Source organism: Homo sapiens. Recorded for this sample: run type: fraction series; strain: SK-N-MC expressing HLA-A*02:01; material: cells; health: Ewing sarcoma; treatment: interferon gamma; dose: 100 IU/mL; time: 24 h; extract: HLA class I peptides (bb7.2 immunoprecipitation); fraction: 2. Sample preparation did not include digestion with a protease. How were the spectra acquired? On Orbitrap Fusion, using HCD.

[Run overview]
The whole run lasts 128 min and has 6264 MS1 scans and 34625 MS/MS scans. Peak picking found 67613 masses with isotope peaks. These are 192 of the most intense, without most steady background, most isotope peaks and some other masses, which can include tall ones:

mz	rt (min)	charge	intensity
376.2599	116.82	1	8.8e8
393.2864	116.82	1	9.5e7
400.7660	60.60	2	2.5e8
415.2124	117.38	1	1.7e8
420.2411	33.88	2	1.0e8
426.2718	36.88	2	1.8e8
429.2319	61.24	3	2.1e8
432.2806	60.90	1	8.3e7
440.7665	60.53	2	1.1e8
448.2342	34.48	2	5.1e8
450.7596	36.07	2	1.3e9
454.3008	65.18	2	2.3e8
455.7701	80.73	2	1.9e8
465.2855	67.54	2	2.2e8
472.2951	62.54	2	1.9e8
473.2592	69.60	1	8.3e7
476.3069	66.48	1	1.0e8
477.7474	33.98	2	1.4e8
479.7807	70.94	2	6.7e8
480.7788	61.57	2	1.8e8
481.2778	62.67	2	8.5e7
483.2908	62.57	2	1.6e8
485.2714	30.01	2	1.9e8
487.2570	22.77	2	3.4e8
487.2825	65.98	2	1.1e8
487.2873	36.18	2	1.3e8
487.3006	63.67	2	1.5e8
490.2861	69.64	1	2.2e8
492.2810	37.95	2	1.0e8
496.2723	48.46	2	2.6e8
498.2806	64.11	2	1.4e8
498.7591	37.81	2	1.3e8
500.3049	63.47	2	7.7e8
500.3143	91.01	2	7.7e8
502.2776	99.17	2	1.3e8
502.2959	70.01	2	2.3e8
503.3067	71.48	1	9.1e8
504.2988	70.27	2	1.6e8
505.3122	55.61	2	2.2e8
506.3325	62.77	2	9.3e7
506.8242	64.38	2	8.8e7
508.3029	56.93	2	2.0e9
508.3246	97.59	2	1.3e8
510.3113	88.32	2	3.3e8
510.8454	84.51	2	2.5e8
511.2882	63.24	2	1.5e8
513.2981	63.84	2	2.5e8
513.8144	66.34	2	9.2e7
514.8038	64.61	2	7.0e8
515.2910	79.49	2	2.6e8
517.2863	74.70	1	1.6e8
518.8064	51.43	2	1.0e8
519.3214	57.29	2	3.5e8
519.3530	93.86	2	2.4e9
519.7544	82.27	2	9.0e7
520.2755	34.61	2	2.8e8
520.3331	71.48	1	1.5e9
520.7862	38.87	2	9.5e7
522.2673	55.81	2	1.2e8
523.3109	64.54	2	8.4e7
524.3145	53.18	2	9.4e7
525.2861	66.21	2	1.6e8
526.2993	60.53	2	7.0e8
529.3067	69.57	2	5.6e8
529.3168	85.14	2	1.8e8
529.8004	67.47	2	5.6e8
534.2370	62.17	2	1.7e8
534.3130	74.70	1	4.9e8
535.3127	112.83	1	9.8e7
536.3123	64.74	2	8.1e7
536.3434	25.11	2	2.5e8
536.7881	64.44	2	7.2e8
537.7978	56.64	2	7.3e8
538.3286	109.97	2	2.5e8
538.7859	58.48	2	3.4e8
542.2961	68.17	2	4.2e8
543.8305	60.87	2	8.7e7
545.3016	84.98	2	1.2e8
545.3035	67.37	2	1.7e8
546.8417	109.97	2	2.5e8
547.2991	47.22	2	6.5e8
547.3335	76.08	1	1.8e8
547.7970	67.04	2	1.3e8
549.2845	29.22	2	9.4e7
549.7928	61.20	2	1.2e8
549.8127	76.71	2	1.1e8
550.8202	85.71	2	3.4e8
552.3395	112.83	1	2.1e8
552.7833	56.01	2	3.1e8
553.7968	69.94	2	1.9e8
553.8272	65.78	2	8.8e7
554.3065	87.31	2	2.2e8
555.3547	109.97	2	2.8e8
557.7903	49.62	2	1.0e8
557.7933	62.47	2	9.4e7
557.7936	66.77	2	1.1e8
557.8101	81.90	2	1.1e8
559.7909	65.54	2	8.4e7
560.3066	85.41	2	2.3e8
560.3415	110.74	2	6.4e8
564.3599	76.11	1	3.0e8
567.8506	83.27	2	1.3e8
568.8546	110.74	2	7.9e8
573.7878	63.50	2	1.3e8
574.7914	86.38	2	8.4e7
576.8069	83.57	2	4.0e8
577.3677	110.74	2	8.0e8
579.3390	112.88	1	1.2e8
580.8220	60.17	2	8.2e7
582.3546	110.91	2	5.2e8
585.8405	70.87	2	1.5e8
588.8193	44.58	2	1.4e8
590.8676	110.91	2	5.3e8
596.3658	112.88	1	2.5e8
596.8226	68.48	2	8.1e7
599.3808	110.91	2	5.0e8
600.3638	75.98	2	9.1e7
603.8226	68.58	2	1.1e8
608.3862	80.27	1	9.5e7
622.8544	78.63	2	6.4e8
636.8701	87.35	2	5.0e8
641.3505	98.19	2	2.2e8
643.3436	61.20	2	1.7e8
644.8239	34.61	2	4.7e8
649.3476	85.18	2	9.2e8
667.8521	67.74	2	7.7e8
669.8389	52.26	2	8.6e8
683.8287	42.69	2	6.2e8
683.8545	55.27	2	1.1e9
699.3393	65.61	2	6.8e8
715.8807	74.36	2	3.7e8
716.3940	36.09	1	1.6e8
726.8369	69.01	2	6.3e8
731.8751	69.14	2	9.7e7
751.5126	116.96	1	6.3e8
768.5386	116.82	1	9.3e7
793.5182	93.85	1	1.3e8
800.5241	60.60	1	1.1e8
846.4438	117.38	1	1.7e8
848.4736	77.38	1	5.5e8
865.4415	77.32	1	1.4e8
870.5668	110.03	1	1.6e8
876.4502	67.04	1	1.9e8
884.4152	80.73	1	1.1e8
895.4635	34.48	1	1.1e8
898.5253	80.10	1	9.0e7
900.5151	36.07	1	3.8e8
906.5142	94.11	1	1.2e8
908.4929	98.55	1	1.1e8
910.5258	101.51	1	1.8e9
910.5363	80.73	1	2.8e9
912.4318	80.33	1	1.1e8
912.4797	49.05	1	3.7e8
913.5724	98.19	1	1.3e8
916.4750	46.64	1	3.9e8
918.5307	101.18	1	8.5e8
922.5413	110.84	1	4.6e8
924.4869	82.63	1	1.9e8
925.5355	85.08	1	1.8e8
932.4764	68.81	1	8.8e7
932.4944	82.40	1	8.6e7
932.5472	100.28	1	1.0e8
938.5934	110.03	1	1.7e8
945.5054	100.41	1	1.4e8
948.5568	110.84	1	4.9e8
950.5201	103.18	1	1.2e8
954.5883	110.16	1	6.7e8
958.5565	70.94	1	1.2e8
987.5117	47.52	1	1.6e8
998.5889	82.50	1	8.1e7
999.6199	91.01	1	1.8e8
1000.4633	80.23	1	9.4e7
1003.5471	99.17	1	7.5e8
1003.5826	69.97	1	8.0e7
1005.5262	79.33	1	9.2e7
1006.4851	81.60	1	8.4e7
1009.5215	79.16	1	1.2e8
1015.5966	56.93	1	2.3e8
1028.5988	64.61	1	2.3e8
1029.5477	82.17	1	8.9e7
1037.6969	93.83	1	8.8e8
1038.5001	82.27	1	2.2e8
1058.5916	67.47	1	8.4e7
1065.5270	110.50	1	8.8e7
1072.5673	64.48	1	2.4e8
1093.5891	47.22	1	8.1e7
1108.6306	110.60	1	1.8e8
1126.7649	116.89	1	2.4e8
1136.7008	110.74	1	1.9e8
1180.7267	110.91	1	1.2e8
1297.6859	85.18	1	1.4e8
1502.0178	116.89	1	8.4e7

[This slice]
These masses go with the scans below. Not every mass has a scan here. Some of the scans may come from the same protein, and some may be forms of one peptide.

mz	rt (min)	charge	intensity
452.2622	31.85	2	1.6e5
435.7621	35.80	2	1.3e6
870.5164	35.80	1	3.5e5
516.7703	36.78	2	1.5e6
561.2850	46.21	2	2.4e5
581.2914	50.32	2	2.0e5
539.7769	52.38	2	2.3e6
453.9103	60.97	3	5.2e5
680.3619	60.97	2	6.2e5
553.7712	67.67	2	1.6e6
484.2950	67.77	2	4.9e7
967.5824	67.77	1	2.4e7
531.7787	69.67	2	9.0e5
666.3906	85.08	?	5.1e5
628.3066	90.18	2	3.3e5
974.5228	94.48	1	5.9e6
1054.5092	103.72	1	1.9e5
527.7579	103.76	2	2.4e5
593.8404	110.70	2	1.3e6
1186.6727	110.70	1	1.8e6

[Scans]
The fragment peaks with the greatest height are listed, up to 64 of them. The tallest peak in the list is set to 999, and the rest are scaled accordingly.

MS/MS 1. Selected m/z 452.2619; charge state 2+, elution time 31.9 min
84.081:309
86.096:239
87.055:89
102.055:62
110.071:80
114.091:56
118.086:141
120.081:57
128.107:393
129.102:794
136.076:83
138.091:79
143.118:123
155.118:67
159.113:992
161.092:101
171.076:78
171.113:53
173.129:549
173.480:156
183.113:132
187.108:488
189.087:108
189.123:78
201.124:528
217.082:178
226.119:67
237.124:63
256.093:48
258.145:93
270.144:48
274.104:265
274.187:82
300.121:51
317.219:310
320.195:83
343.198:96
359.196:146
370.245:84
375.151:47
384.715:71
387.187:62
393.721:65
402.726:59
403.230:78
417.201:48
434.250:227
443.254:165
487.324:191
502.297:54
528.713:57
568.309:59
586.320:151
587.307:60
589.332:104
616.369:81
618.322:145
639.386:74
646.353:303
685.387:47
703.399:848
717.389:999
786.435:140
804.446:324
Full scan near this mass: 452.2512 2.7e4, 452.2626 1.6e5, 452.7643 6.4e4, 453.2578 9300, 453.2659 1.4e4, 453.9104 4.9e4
Assignment: VTSEGIKAV, near certain
From: Protein AMN1 homolog (AMN1, Q8IY45)
Identified fragments:
m/z 84.081: imm K-17
m/z 86.096: imm L/I
m/z 102.055: imm E
m/z 118.086: y1
m/z 171.113: y2-18
m/z 173.129: a2
m/z 183.113: b2-18
m/z 189.123: y2
m/z 201.124: b2
m/z 256.093: int SEG-18
m/z 270.144: b3-18
m/z 274.104: int SEG
m/z 317.219: y3
m/z 343.198: y7-18^2
m/z 370.245: int GIKA
m/z 375.151: int TSEG
m/z 384.715: b8-18^2
m/z 387.187: int SEGI
m/z 393.721: b8^2
m/z 402.726: y8^2
m/z 417.201: b4
m/z 443.254: p-18^2
m/z 487.324: y5
m/z 587.307: b6
m/z 616.369: y6
m/z 685.387: y7-18
m/z 703.399: y7
m/z 786.435: b8
m/z 804.446: y8
Likely interfering peptide: SVAGSVERV, 2+, precursor 452.25. Ions: b2 187.108, b3 258.145, y2 274.187, y3 403.230, y4 502.297, y5 589.332, y6 646.353, y7 717.389

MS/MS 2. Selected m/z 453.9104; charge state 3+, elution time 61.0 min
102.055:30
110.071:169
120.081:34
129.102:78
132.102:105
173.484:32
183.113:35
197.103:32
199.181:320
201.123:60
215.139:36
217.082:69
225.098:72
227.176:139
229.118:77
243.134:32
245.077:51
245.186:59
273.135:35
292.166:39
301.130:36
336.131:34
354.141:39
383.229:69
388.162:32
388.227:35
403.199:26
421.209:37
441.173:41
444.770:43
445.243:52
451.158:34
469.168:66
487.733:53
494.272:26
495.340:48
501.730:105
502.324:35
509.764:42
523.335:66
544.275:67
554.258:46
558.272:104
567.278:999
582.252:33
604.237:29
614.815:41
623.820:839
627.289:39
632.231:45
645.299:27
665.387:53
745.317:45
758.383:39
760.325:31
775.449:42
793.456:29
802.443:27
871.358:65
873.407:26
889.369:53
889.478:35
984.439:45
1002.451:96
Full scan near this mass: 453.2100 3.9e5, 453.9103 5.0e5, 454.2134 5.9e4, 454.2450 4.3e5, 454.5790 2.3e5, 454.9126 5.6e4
Assignment: ILDESHYKELL, near certain
From: General transcription factor IIH subunit 2-like protein (GTF2H2C, Q6P1K8) (or a close relative)
Identified fragments:
m/z 102.055: imm E
m/z 110.071: imm H
m/z 132.102: y1
m/z 197.103: int SH-28
m/z 199.181: a2
m/z 201.123: int LD-28
m/z 215.139: int EL-28
m/z 217.082: int ES
m/z 225.098: int SH
m/z 227.176: b2
m/z 229.118: int LD
m/z 243.134: int EL
m/z 245.077: int DE
m/z 245.186: y2
m/z 273.135: int HY-28
m/z 292.166: int YK
m/z 301.130: int HY
m/z 336.131: int ESH-18
m/z 354.141: int ESH
m/z 388.162: int SHY
m/z 403.199: int YKE-18
m/z 421.209: int YKE
m/z 445.243: y7^2
m/z 469.168: int DESH
m/z 502.324: y4
m/z 509.764: y8^2
m/z 558.272: b5
m/z 567.278: y9^2
m/z 614.815: b10^2
m/z 623.820: y10^2
m/z 665.387: y5
m/z 802.443: y6
m/z 889.478: y7

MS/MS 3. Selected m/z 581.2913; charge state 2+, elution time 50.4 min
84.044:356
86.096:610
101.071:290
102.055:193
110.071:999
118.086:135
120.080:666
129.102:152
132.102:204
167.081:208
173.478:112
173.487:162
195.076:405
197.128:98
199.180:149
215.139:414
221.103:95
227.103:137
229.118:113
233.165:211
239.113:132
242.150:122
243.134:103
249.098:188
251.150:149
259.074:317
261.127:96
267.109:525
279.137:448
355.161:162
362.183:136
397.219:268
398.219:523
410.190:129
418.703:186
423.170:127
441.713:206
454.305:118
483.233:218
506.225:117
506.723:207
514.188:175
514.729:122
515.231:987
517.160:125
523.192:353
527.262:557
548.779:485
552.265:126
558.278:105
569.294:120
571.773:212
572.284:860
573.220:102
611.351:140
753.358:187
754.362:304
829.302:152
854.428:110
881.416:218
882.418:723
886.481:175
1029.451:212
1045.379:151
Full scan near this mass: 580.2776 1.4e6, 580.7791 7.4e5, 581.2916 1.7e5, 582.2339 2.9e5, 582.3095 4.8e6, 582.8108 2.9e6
Assignment: QM(+15.99)FQTIHQL, near certain
From: N6-Methyl-AMP deaminase (MAPDA, Q6DHV7)
Identified fragments:
m/z 84.044: imm Q-17
m/z 86.096: imm L/I
m/z 101.071: a1
m/z 110.071: imm H
m/z 120.080: imm F
m/z 132.102: y1
m/z 242.150: y2-18
m/z 243.134: y2-17
m/z 259.074: b2-17
m/z 397.219: y3
m/z 423.170: b3
m/z 572.284: p-18^2
m/z 611.351: y5
m/z 886.481: y7

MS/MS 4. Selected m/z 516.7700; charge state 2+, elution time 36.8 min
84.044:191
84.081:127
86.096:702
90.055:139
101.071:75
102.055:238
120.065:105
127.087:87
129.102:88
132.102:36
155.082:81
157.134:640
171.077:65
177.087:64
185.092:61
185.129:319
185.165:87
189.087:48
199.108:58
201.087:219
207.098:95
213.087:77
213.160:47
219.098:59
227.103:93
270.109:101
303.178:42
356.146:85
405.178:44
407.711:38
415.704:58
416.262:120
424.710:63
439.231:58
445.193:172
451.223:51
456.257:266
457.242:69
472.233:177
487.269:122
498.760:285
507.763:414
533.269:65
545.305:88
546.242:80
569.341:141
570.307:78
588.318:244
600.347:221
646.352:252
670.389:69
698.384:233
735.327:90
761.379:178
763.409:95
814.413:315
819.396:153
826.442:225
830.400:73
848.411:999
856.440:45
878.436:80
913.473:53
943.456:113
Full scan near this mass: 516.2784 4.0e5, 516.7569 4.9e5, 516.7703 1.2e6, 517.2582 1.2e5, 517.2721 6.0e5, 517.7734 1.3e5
Assignment: ALSDTEQRL, near certain
From: Mitochondrial potassium channel (CCDC51, Q96ER9)
Identified fragments:
m/z 84.044: imm E-18
m/z 86.096: imm L/I
m/z 101.071: imm Q
m/z 102.055: imm E
m/z 132.102: y1
m/z 157.134: a2
m/z 185.129: b2
m/z 415.704: y7-18^2
m/z 416.262: y3
m/z 424.710: y7^2
m/z 451.223: b8^2
m/z 507.763: p-18^2
m/z 545.305: y4
m/z 646.352: y5
m/z 761.379: y6
m/z 830.400: y7-18
m/z 848.411: y7

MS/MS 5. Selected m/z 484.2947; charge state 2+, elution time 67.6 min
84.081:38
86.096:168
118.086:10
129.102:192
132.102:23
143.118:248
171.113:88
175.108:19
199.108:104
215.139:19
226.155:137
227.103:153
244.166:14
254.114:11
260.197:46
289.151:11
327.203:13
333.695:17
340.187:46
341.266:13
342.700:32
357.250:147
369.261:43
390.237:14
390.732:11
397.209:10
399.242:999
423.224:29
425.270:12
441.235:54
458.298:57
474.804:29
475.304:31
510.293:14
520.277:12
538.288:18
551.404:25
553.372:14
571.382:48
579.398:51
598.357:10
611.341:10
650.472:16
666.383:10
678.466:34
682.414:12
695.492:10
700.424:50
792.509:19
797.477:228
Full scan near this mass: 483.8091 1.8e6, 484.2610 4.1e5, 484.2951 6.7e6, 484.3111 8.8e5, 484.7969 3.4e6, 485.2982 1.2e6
Assignment: GLPEITPKL, near certain
From: Nuclear receptor coactivator 2 (NCOA2, Q15596)
Identified fragments:
m/z 84.081: imm K-17
m/z 86.096: imm L/I
m/z 132.102: y1
m/z 143.118: a2
m/z 171.113: b2
m/z 199.108: int TP
m/z 215.139: int IT
m/z 226.155: int PK
m/z 227.103: int PE
m/z 260.197: y2
m/z 327.203: int TPK
m/z 340.187: int LPE
m/z 357.250: y3
m/z 390.237: y7-18^2
m/z 390.732: y7-17^2
m/z 397.209: b4
m/z 399.242: y7^2
m/z 441.235: int PEIT
m/z 458.298: y4
m/z 510.293: b5
m/z 538.288: int PEITP
m/z 553.372: y5-18
m/z 571.382: y5
m/z 611.341: b6
m/z 666.383: int PEITPK
m/z 682.414: y6-18
m/z 700.424: y6
m/z 797.477: y7
Likely interfering peptide: RLVPLVNGV, 2+, precursor 483.81. Ions: y1 118.086, y2 175.108, y3 289.151, b3 369.261, b5 579.398, y6 598.357, b6 678.466, b7 792.509

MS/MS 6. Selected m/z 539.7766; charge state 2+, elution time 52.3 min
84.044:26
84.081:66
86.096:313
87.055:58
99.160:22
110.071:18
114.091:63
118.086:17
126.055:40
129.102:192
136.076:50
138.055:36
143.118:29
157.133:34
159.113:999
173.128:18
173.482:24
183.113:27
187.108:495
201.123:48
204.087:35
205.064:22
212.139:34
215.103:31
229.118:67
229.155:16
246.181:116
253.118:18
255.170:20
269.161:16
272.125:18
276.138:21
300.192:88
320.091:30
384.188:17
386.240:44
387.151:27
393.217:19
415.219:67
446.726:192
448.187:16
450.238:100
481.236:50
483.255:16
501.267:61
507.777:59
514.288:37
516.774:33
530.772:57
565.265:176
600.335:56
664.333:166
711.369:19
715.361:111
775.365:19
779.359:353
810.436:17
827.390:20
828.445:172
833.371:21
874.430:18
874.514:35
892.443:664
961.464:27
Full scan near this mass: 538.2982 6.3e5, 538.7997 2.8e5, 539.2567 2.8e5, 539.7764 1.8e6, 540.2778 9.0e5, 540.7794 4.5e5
Assignment: SVLDVDGM(+15.99)KV, near certain
From: Synaptojanin-2 (SYNJ2, O15056)
Identified fragments:
m/z 84.081: imm K-17
m/z 86.096: imm L/I
m/z 118.086: y1
m/z 159.113: a2
m/z 187.108: b2
m/z 201.123: int LD-28
m/z 205.064: int GM(+15.99)
m/z 215.103: int DV
m/z 229.118: int LD
m/z 229.155: y2-17
m/z 246.181: y2
m/z 272.125: int VDG
m/z 276.138: int M(+15.99)K
m/z 300.192: b3
m/z 320.091: int DGM(+15.99)
m/z 386.240: y4-64
m/z 387.151: int DVDG
m/z 393.217: y3
m/z 415.219: b4
m/z 446.726: y8^2
m/z 448.187: int DGM(+15.99)K
m/z 450.238: y4
m/z 481.236: b9^2
m/z 501.267: y5-64
m/z 507.777: p-64^2
m/z 514.288: b5
m/z 530.772: p-18^2
m/z 565.265: y5
m/z 600.335: y6-64
m/z 664.333: y6
m/z 715.361: y7-64
m/z 779.359: y7
m/z 828.445: y8-64
m/z 833.371: b8
m/z 874.430: y8-18
m/z 892.443: y8
m/z 961.464: b9

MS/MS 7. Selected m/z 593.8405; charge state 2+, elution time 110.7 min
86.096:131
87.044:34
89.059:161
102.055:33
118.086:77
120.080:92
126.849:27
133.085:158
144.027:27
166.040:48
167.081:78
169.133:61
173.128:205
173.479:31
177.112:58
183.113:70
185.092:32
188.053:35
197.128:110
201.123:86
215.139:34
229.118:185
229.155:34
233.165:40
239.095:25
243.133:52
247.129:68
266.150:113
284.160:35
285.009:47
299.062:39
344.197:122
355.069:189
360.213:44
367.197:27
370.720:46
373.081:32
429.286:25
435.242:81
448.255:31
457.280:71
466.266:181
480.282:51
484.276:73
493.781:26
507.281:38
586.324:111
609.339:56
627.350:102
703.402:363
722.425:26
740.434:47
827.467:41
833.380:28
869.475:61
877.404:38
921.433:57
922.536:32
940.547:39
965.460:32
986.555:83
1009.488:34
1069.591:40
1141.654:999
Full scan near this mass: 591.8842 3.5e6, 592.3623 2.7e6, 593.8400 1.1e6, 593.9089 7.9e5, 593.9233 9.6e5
Assignment: SLPSVPVFLEV, near certain
From: BBSome complex member BBS1 (BBS1, Q8NFJ9)
Identified fragments:
m/z 86.096: imm L/I
m/z 102.055: imm E
m/z 118.086: y1
m/z 120.080: imm F
m/z 173.128: a2
m/z 183.113: b2-18
m/z 201.123: b2
m/z 229.118: y2-18
m/z 247.129: y2
m/z 266.150: int PSV-18
m/z 284.160: int PSV
m/z 344.197: int PVF
m/z 360.213: y3
m/z 367.197: b4-18
m/z 457.280: int PVFL
m/z 466.266: b5-18
m/z 480.282: int PSVPV
m/z 484.276: b5
m/z 507.281: y4
m/z 586.324: int PVFLE
m/z 627.350: int PSVPVF
m/z 703.402: y6
m/z 827.467: b8
m/z 922.536: b9-18
m/z 940.547: b9
m/z 986.555: y9
m/z 1069.591: b10

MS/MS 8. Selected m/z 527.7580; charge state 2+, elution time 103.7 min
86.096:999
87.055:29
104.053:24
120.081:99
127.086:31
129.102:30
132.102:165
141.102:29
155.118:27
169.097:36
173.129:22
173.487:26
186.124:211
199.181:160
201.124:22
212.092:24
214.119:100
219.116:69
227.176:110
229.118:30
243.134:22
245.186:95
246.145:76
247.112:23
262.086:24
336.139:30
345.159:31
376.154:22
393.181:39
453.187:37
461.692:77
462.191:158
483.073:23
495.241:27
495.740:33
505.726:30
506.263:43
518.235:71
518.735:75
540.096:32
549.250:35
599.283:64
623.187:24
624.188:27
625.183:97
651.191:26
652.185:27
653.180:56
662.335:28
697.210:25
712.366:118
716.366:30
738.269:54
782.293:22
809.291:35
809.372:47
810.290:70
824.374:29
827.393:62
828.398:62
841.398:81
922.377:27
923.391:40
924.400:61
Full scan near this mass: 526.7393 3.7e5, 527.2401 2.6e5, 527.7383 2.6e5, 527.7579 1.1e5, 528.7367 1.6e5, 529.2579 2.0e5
Assignment: NVMGFIM(+15.99)NL, near certain
From: Josephin-1 (JOSD1, Q15040)
Identified fragments:
m/z 86.096: imm L/I
m/z 87.055: a1
m/z 104.053: imm M
m/z 120.081: imm F
m/z 132.102: y1
m/z 186.124: a2
m/z 214.119: b2
m/z 229.118: y2-17
m/z 246.145: y2
m/z 262.086: int M(+15.99)N
m/z 336.139: int MGF
m/z 345.159: b3
m/z 376.154: y3-17
m/z 393.181: y3
m/z 506.263: y4
m/z 549.250: b5
m/z 662.335: b6
m/z 809.372: b7
m/z 824.374: y7-17
m/z 841.398: y7

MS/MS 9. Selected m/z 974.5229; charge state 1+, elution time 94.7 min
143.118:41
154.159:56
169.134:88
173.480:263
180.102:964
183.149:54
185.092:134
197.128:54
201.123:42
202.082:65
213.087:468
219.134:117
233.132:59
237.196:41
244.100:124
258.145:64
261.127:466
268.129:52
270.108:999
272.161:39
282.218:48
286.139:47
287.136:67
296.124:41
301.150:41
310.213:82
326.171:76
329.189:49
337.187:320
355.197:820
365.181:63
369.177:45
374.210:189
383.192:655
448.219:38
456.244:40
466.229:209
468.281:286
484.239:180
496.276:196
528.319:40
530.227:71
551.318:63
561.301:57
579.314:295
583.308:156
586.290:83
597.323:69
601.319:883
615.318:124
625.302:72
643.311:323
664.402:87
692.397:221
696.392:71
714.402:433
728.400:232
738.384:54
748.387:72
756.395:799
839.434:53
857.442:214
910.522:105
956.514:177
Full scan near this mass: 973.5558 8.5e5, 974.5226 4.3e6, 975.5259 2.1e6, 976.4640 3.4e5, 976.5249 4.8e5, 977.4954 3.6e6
Assignment: LM(+15.99)LPDGITV, near certain
From: A-kinase anchor protein 1, mitochondrial (AKAP1, Q92667)
Identified fragments:
m/z 197.128: b2-64
m/z 201.123: y2-18
m/z 219.134: y2
m/z 233.132: a2
m/z 261.127: b2
m/z 270.108: int PDG
m/z 272.161: int GIT
m/z 286.139: int DGI
m/z 310.213: b3-64
m/z 326.171: int LPD
m/z 374.210: b3
m/z 383.192: int LPDG
m/z 484.239: int PDGIT
m/z 579.314: b6-64
m/z 583.308: y6-18
m/z 586.290: b5
m/z 601.319: y6
m/z 615.318: a6
m/z 625.302: b6-18
m/z 643.311: b6
m/z 692.397: b7-64
m/z 696.392: y7-18
m/z 714.402: y7
m/z 728.400: a7
m/z 738.384: b7-18
m/z 756.395: b7
m/z 839.434: b8-18
m/z 857.442: b8
m/z 910.522: p-64
m/z 956.514: p-18

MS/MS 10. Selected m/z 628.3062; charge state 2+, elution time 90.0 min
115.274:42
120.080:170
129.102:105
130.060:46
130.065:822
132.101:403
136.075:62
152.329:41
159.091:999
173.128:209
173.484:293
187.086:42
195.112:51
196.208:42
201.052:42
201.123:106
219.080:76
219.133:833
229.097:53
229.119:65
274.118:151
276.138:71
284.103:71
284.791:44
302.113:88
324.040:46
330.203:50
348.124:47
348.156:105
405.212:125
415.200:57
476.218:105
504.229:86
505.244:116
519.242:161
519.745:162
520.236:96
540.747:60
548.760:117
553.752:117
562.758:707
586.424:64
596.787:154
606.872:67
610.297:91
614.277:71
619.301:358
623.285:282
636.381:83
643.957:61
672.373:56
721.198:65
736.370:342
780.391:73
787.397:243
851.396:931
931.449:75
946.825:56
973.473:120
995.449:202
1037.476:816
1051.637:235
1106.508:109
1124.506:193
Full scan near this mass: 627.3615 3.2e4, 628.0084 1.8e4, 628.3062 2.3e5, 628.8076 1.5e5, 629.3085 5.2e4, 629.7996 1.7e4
Assignment: KM(+15.99)AEFLDWSL, near certain
From: Tubulin-specific chaperone D (TBCD, Q9BTW9)
Identified fragments:
m/z 120.080: imm F
m/z 132.101: y1
m/z 159.091: imm W
m/z 201.123: y2-18
m/z 219.080: int M(+15.99)A
m/z 219.133: y2
m/z 229.119: int LD
m/z 274.118: int WS
m/z 276.138: b2
m/z 302.113: int DW
m/z 348.124: int M(+15.99)AE
m/z 348.156: int AEF
m/z 405.212: y3
m/z 415.200: int LDW
m/z 476.218: b4
m/z 519.242: b8^2
m/z 519.745: b8^2 13C
m/z 520.236: y4
m/z 553.752: b9-18^2
m/z 562.758: b9^2
m/z 619.301: p-18^2
m/z 623.285: b5
m/z 672.373: b6-64
m/z 736.370: b6
m/z 780.391: y6
m/z 787.397: b7-64
m/z 851.396: b7
m/z 973.473: b8-64
m/z 1037.476: b8
m/z 1106.508: b9-18
m/z 1124.506: b9

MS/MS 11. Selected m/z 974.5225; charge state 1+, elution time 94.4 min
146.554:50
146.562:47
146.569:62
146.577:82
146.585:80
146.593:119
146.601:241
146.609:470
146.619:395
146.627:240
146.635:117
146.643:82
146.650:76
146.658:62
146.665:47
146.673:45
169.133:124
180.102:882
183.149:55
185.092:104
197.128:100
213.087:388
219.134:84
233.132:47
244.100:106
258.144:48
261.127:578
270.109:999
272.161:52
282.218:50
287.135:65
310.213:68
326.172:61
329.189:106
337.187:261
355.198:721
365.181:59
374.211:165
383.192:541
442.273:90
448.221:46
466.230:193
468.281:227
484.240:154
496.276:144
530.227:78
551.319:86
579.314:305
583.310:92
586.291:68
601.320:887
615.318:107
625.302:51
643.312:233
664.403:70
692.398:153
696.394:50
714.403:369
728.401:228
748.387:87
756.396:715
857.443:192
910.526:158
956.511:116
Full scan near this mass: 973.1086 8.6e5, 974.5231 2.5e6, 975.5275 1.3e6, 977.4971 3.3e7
The same precursor as scan 9 and at about the same time. Recurring here: scan 9's b3, b5, b6, b7, b8, y2, y6 and y7.
Assignment: LM(+15.99)LPDGITV, near certain
From: A-kinase anchor protein 1, mitochondrial (AKAP1, Q92667)
Identified fragments:
m/z 197.128: b2-64
m/z 219.134: y2
m/z 233.132: a2
m/z 261.127: b2
m/z 270.109: int PDG
m/z 272.161: int GIT
m/z 310.213: b3-64
m/z 326.172: int LPD
m/z 374.211: b3
m/z 383.192: int LPDG
m/z 484.240: int PDGIT
m/z 579.314: b6-64
m/z 583.310: y6-18
m/z 586.291: b5
m/z 601.320: y6
m/z 615.318: a6
m/z 625.302: b6-18
m/z 643.312: b6
m/z 692.398: b7-64
m/z 696.394: y7-18
m/z 714.403: y7
m/z 728.401: a7
m/z 756.396: b7
m/z 857.443: b8
m/z 910.526: p-64
m/z 956.511: p-18

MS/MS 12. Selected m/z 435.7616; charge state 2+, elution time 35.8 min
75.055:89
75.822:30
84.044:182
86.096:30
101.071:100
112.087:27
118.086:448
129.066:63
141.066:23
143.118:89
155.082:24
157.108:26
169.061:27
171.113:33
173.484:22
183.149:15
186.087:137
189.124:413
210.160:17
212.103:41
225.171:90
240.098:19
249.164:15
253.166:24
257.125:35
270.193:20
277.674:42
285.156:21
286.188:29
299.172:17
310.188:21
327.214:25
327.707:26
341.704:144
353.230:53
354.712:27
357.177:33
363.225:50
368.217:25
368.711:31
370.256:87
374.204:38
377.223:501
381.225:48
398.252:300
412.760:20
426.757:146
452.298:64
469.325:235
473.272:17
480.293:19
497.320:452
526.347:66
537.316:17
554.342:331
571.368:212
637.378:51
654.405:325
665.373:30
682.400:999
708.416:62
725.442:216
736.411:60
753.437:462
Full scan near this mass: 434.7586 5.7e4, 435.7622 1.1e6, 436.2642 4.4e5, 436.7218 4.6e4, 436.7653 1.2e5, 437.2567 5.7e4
Assignment: RIGAVGQAV, near certain
From: SUN domain-containing protein 1 (SUN1, O94901)
Identified fragments:
m/z 84.044: imm Q-17
m/z 86.096: imm L/I
m/z 101.071: imm Q
m/z 112.087: imm R-17
m/z 118.086: y1
m/z 129.066: int GA
m/z 171.113: y2-18
m/z 186.087: int GQ
m/z 189.124: y2
m/z 249.164: b5^2
m/z 253.166: b2-17
m/z 257.125: int GQA
m/z 270.193: b2
m/z 277.674: b6^2
m/z 285.156: int VGQ
m/z 299.172: y3-18
m/z 310.188: b3-17
m/z 327.214: b3
m/z 341.704: b7^2
m/z 357.177: y4-17
m/z 368.217: b8-18^2
m/z 368.711: b8-17^2
m/z 370.256: a4
m/z 374.204: y4
m/z 377.223: b8^2
m/z 381.225: b4-17
m/z 398.252: b4
m/z 426.757: p-18^2
m/z 469.325: a5
m/z 473.272: y5
m/z 480.293: b5-17
m/z 497.320: b5
m/z 526.347: a6
m/z 537.316: b6-17
m/z 554.342: b6
m/z 654.405: a7
m/z 665.373: b7-17
m/z 682.400: b7
m/z 725.442: a8
m/z 736.411: b8-17
m/z 753.437: b8

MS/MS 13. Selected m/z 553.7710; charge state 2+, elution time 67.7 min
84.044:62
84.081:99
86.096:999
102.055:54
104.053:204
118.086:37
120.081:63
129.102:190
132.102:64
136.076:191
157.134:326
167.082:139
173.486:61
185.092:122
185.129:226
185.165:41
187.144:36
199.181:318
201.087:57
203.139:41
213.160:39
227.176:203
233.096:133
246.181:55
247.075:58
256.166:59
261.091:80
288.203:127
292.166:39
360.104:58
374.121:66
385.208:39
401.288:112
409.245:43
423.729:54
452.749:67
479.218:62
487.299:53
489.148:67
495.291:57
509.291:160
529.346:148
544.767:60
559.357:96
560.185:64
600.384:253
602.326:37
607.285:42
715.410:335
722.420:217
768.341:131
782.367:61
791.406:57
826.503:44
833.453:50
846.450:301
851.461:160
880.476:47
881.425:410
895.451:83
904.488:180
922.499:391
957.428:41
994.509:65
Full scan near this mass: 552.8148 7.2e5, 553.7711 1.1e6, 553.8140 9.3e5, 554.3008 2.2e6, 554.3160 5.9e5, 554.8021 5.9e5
Assignment: EMMDAQLRL, near certain
From: NADH dehydrogenase [ubiquinone] 1 beta subcomplex subunit 7 (NDUFB7, P17568)
Identified fragments:
m/z 84.044: imm E-18
m/z 86.096: imm L/I
m/z 102.055: a1
m/z 104.053: imm M
m/z 132.102: y1
m/z 233.096: a2
m/z 261.091: b2
m/z 288.203: y2
m/z 374.121: b3-18
m/z 401.288: y3
m/z 423.729: y7^2
m/z 479.218: b8-18^2
m/z 489.148: b4-18
m/z 529.346: y4
m/z 544.767: p-18^2
m/z 560.185: b5-18
m/z 600.384: y5
m/z 715.410: y6
m/z 846.450: y7
m/z 957.428: b8-18
Likely interfering peptide: LLIDDEYKV, 2+, precursor 554.30. Ions: y1 118.086, b2 227.176, y2 246.181, y3 409.245, y6 768.341, y7 881.425, y8 994.509

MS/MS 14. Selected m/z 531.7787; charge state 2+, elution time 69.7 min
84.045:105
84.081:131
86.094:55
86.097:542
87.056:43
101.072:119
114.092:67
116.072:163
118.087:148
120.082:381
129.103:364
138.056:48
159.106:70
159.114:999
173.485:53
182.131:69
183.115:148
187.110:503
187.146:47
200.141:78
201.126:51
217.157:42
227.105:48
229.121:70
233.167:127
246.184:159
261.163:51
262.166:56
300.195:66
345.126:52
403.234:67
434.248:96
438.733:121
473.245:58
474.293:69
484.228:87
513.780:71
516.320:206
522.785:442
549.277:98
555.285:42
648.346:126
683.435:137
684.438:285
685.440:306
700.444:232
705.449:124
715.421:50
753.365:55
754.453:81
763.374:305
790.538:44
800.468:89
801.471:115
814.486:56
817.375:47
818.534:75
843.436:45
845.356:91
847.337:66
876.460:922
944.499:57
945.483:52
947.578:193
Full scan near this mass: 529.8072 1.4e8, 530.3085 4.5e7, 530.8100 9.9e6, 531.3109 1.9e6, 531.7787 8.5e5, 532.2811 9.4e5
Against scan 6, this peptide measures about 16.00 Da lighter. Recurring here: scan 6's b2, b3, y1 and y2. Shifted by that mass, divided by the ion's charge: scan 6's b9 to 945.483, b9^2 to 473.245, y4 to 434.248, y5 to 549.277, y6 to 648.346.
Assignment: SVLDVDGMKV, near certain
From: Synaptojanin-2 (SYNJ2, O15056)
Identified fragments:
m/z 84.081: imm K-17
m/z 86.097: imm L/I
m/z 118.087: y1
m/z 159.114: a2
m/z 187.110: b2
m/z 201.126: int LD-28
m/z 229.121: int LD
m/z 246.184: y2
m/z 300.195: b3
m/z 434.248: y4
m/z 438.733: y8^2
m/z 473.245: b9^2
m/z 522.785: p-18^2
m/z 549.277: y5
m/z 648.346: y6
m/z 763.374: y7
m/z 876.460: y8
m/z 945.483: b9

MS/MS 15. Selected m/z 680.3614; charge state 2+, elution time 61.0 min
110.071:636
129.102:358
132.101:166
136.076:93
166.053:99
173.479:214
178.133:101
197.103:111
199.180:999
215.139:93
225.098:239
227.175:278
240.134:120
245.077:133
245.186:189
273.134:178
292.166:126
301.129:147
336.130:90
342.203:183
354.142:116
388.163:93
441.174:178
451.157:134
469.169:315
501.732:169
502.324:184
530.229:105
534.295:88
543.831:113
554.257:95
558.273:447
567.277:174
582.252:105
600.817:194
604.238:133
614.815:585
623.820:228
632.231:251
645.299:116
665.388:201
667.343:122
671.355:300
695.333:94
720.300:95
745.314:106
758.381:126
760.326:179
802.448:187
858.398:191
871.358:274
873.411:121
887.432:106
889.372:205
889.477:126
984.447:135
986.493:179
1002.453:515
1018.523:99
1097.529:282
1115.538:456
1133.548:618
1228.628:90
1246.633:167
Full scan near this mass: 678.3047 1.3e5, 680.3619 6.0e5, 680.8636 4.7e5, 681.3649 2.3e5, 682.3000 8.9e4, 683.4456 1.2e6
Same neutral mass as scan 2, at another charge and at about the same time. Shared peaks include scan 2's y1, y2, y4, y5, y6, y7, y9^2 and y10^2.
Assignment: ILDESHYKELL, near certain
From: General transcription factor IIH subunit 2-like protein (GTF2H2C, Q6P1K8) (or a close relative)
Identified fragments:
m/z 110.071: imm H
m/z 132.101: y1
m/z 136.076: imm Y
m/z 197.103: int SH-28
m/z 199.180: a2
m/z 225.098: int SH
m/z 227.175: b2
m/z 245.077: int DE
m/z 245.186: y2
m/z 273.134: int HY-28
m/z 292.166: int YK
m/z 301.129: int HY
m/z 336.130: int ESH-18
m/z 342.203: b3
m/z 354.142: int ESH
m/z 388.163: int SHY
m/z 469.169: int DESH
m/z 502.324: y4
m/z 534.295: int YKEL
m/z 558.273: b5
m/z 567.277: y9^2
m/z 614.815: b10^2
m/z 623.820: y10^2
m/z 665.388: y5
m/z 667.343: a6
m/z 671.355: p-18^2
m/z 695.333: b6
m/z 802.448: y6
m/z 858.398: b7
m/z 889.477: y7
m/z 986.493: b8
m/z 1018.523: y8
m/z 1097.529: b9-18
m/z 1115.538: b9
m/z 1133.548: y9
m/z 1228.628: b10
m/z 1246.633: y10

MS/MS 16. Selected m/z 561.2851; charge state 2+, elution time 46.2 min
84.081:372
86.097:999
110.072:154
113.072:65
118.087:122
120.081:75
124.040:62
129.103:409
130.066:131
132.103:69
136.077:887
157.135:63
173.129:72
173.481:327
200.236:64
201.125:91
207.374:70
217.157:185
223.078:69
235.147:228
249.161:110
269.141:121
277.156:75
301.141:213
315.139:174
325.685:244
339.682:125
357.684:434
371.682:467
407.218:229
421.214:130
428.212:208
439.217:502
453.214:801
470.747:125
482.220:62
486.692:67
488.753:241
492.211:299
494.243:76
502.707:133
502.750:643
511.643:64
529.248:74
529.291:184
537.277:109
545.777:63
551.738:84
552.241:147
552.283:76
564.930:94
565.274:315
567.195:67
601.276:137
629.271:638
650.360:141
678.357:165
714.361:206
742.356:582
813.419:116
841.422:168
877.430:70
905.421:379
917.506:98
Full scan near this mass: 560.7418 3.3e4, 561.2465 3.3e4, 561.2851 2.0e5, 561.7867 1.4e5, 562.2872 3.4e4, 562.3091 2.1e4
Assignment: GM(+15.99)MRHLYVV, likely; alternatively GMM(+15.99)RHLYVV, long shot
From: General transcription factor IIH subunit 2-like protein (GTF2H2C, Q6P1K8) (or a close relative)
Identified fragments under the best match:
m/z 86.097: imm L/I
m/z 110.072: imm H
m/z 118.087: y1
m/z 136.077: imm Y
m/z 217.157: y2
m/z 249.161: int LY-28
m/z 277.156: int LY
m/z 315.139: b5^2
m/z 371.682: b6^2
m/z 428.212: b4-64
m/z 453.214: b7^2
m/z 492.211: b4
m/z 502.750: b8^2
m/z 529.291: p-64^2
m/z 552.283: p-18^2
m/z 565.274: b5-64
m/z 601.276: a5
m/z 629.271: b5
m/z 678.357: b6-64
m/z 714.361: a6
m/z 742.356: b6
m/z 841.422: b7-64
m/z 877.430: a7
m/z 905.421: b7
m/z 917.506: y7

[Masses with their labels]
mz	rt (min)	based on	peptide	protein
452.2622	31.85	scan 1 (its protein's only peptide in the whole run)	VTSEGIKAV	AMN1 (rests on one peptide)
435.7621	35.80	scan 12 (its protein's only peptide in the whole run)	RIGAVGQAV	SUN1 (rests on one peptide)
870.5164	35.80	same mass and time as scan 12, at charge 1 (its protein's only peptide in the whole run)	RIGAVGQAV	SUN1 (rests on one peptide)
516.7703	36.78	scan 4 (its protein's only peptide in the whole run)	ALSDTEQRL	CCDC51 (rests on one peptide)
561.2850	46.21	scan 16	GM(+15.99)MRHLYVV (site uncertain)	GTF2H2C (or a close relative)
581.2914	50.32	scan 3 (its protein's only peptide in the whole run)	QM(+15.99)FQTIHQL	MAPDA (rests on one peptide)
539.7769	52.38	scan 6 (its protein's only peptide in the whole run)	SVLDVDGM(+15.99)KV	SYNJ2 (rests on one peptide)
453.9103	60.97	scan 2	ILDESHYKELL	GTF2H2C (or a close relative)
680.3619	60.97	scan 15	ILDESHYKELL	GTF2H2C (or a close relative)
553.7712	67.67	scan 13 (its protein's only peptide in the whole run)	EMMDAQLRL	NDUFB7 (rests on one peptide)
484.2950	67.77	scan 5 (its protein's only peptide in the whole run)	GLPEITPKL	NCOA2 (rests on one peptide)
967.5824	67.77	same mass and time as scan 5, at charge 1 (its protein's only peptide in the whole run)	GLPEITPKL	NCOA2 (rests on one peptide)
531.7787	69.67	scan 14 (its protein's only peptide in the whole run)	SVLDVDGMKV	SYNJ2 (rests on one peptide)
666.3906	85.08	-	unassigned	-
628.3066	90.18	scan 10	KM(+15.99)AEFLDWSL	TBCD
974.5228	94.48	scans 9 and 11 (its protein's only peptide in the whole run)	LM(+15.99)LPDGITV	AKAP1 (rests on one peptide)
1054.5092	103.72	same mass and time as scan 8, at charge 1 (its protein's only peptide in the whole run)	NVMGFIM(+15.99)NL	JOSD1 (rests on one peptide)
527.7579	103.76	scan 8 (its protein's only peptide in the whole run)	NVMGFIM(+15.99)NL	JOSD1 (rests on one peptide)
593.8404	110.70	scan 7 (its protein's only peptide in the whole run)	SLPSVPVFLEV	BBS1 (rests on one peptide)
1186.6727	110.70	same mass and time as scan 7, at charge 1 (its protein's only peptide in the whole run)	SLPSVPVFLEV	BBS1 (rests on one peptide)

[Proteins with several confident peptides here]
- Scans 2, 15 and 16: 2 peptides of General transcription factor IIH subunit 2-like protein (GTF2H2C, Q6P1K8). These scans cover residues 56-64 and 222-232 of its 395 residues. Each could also come from a close relative.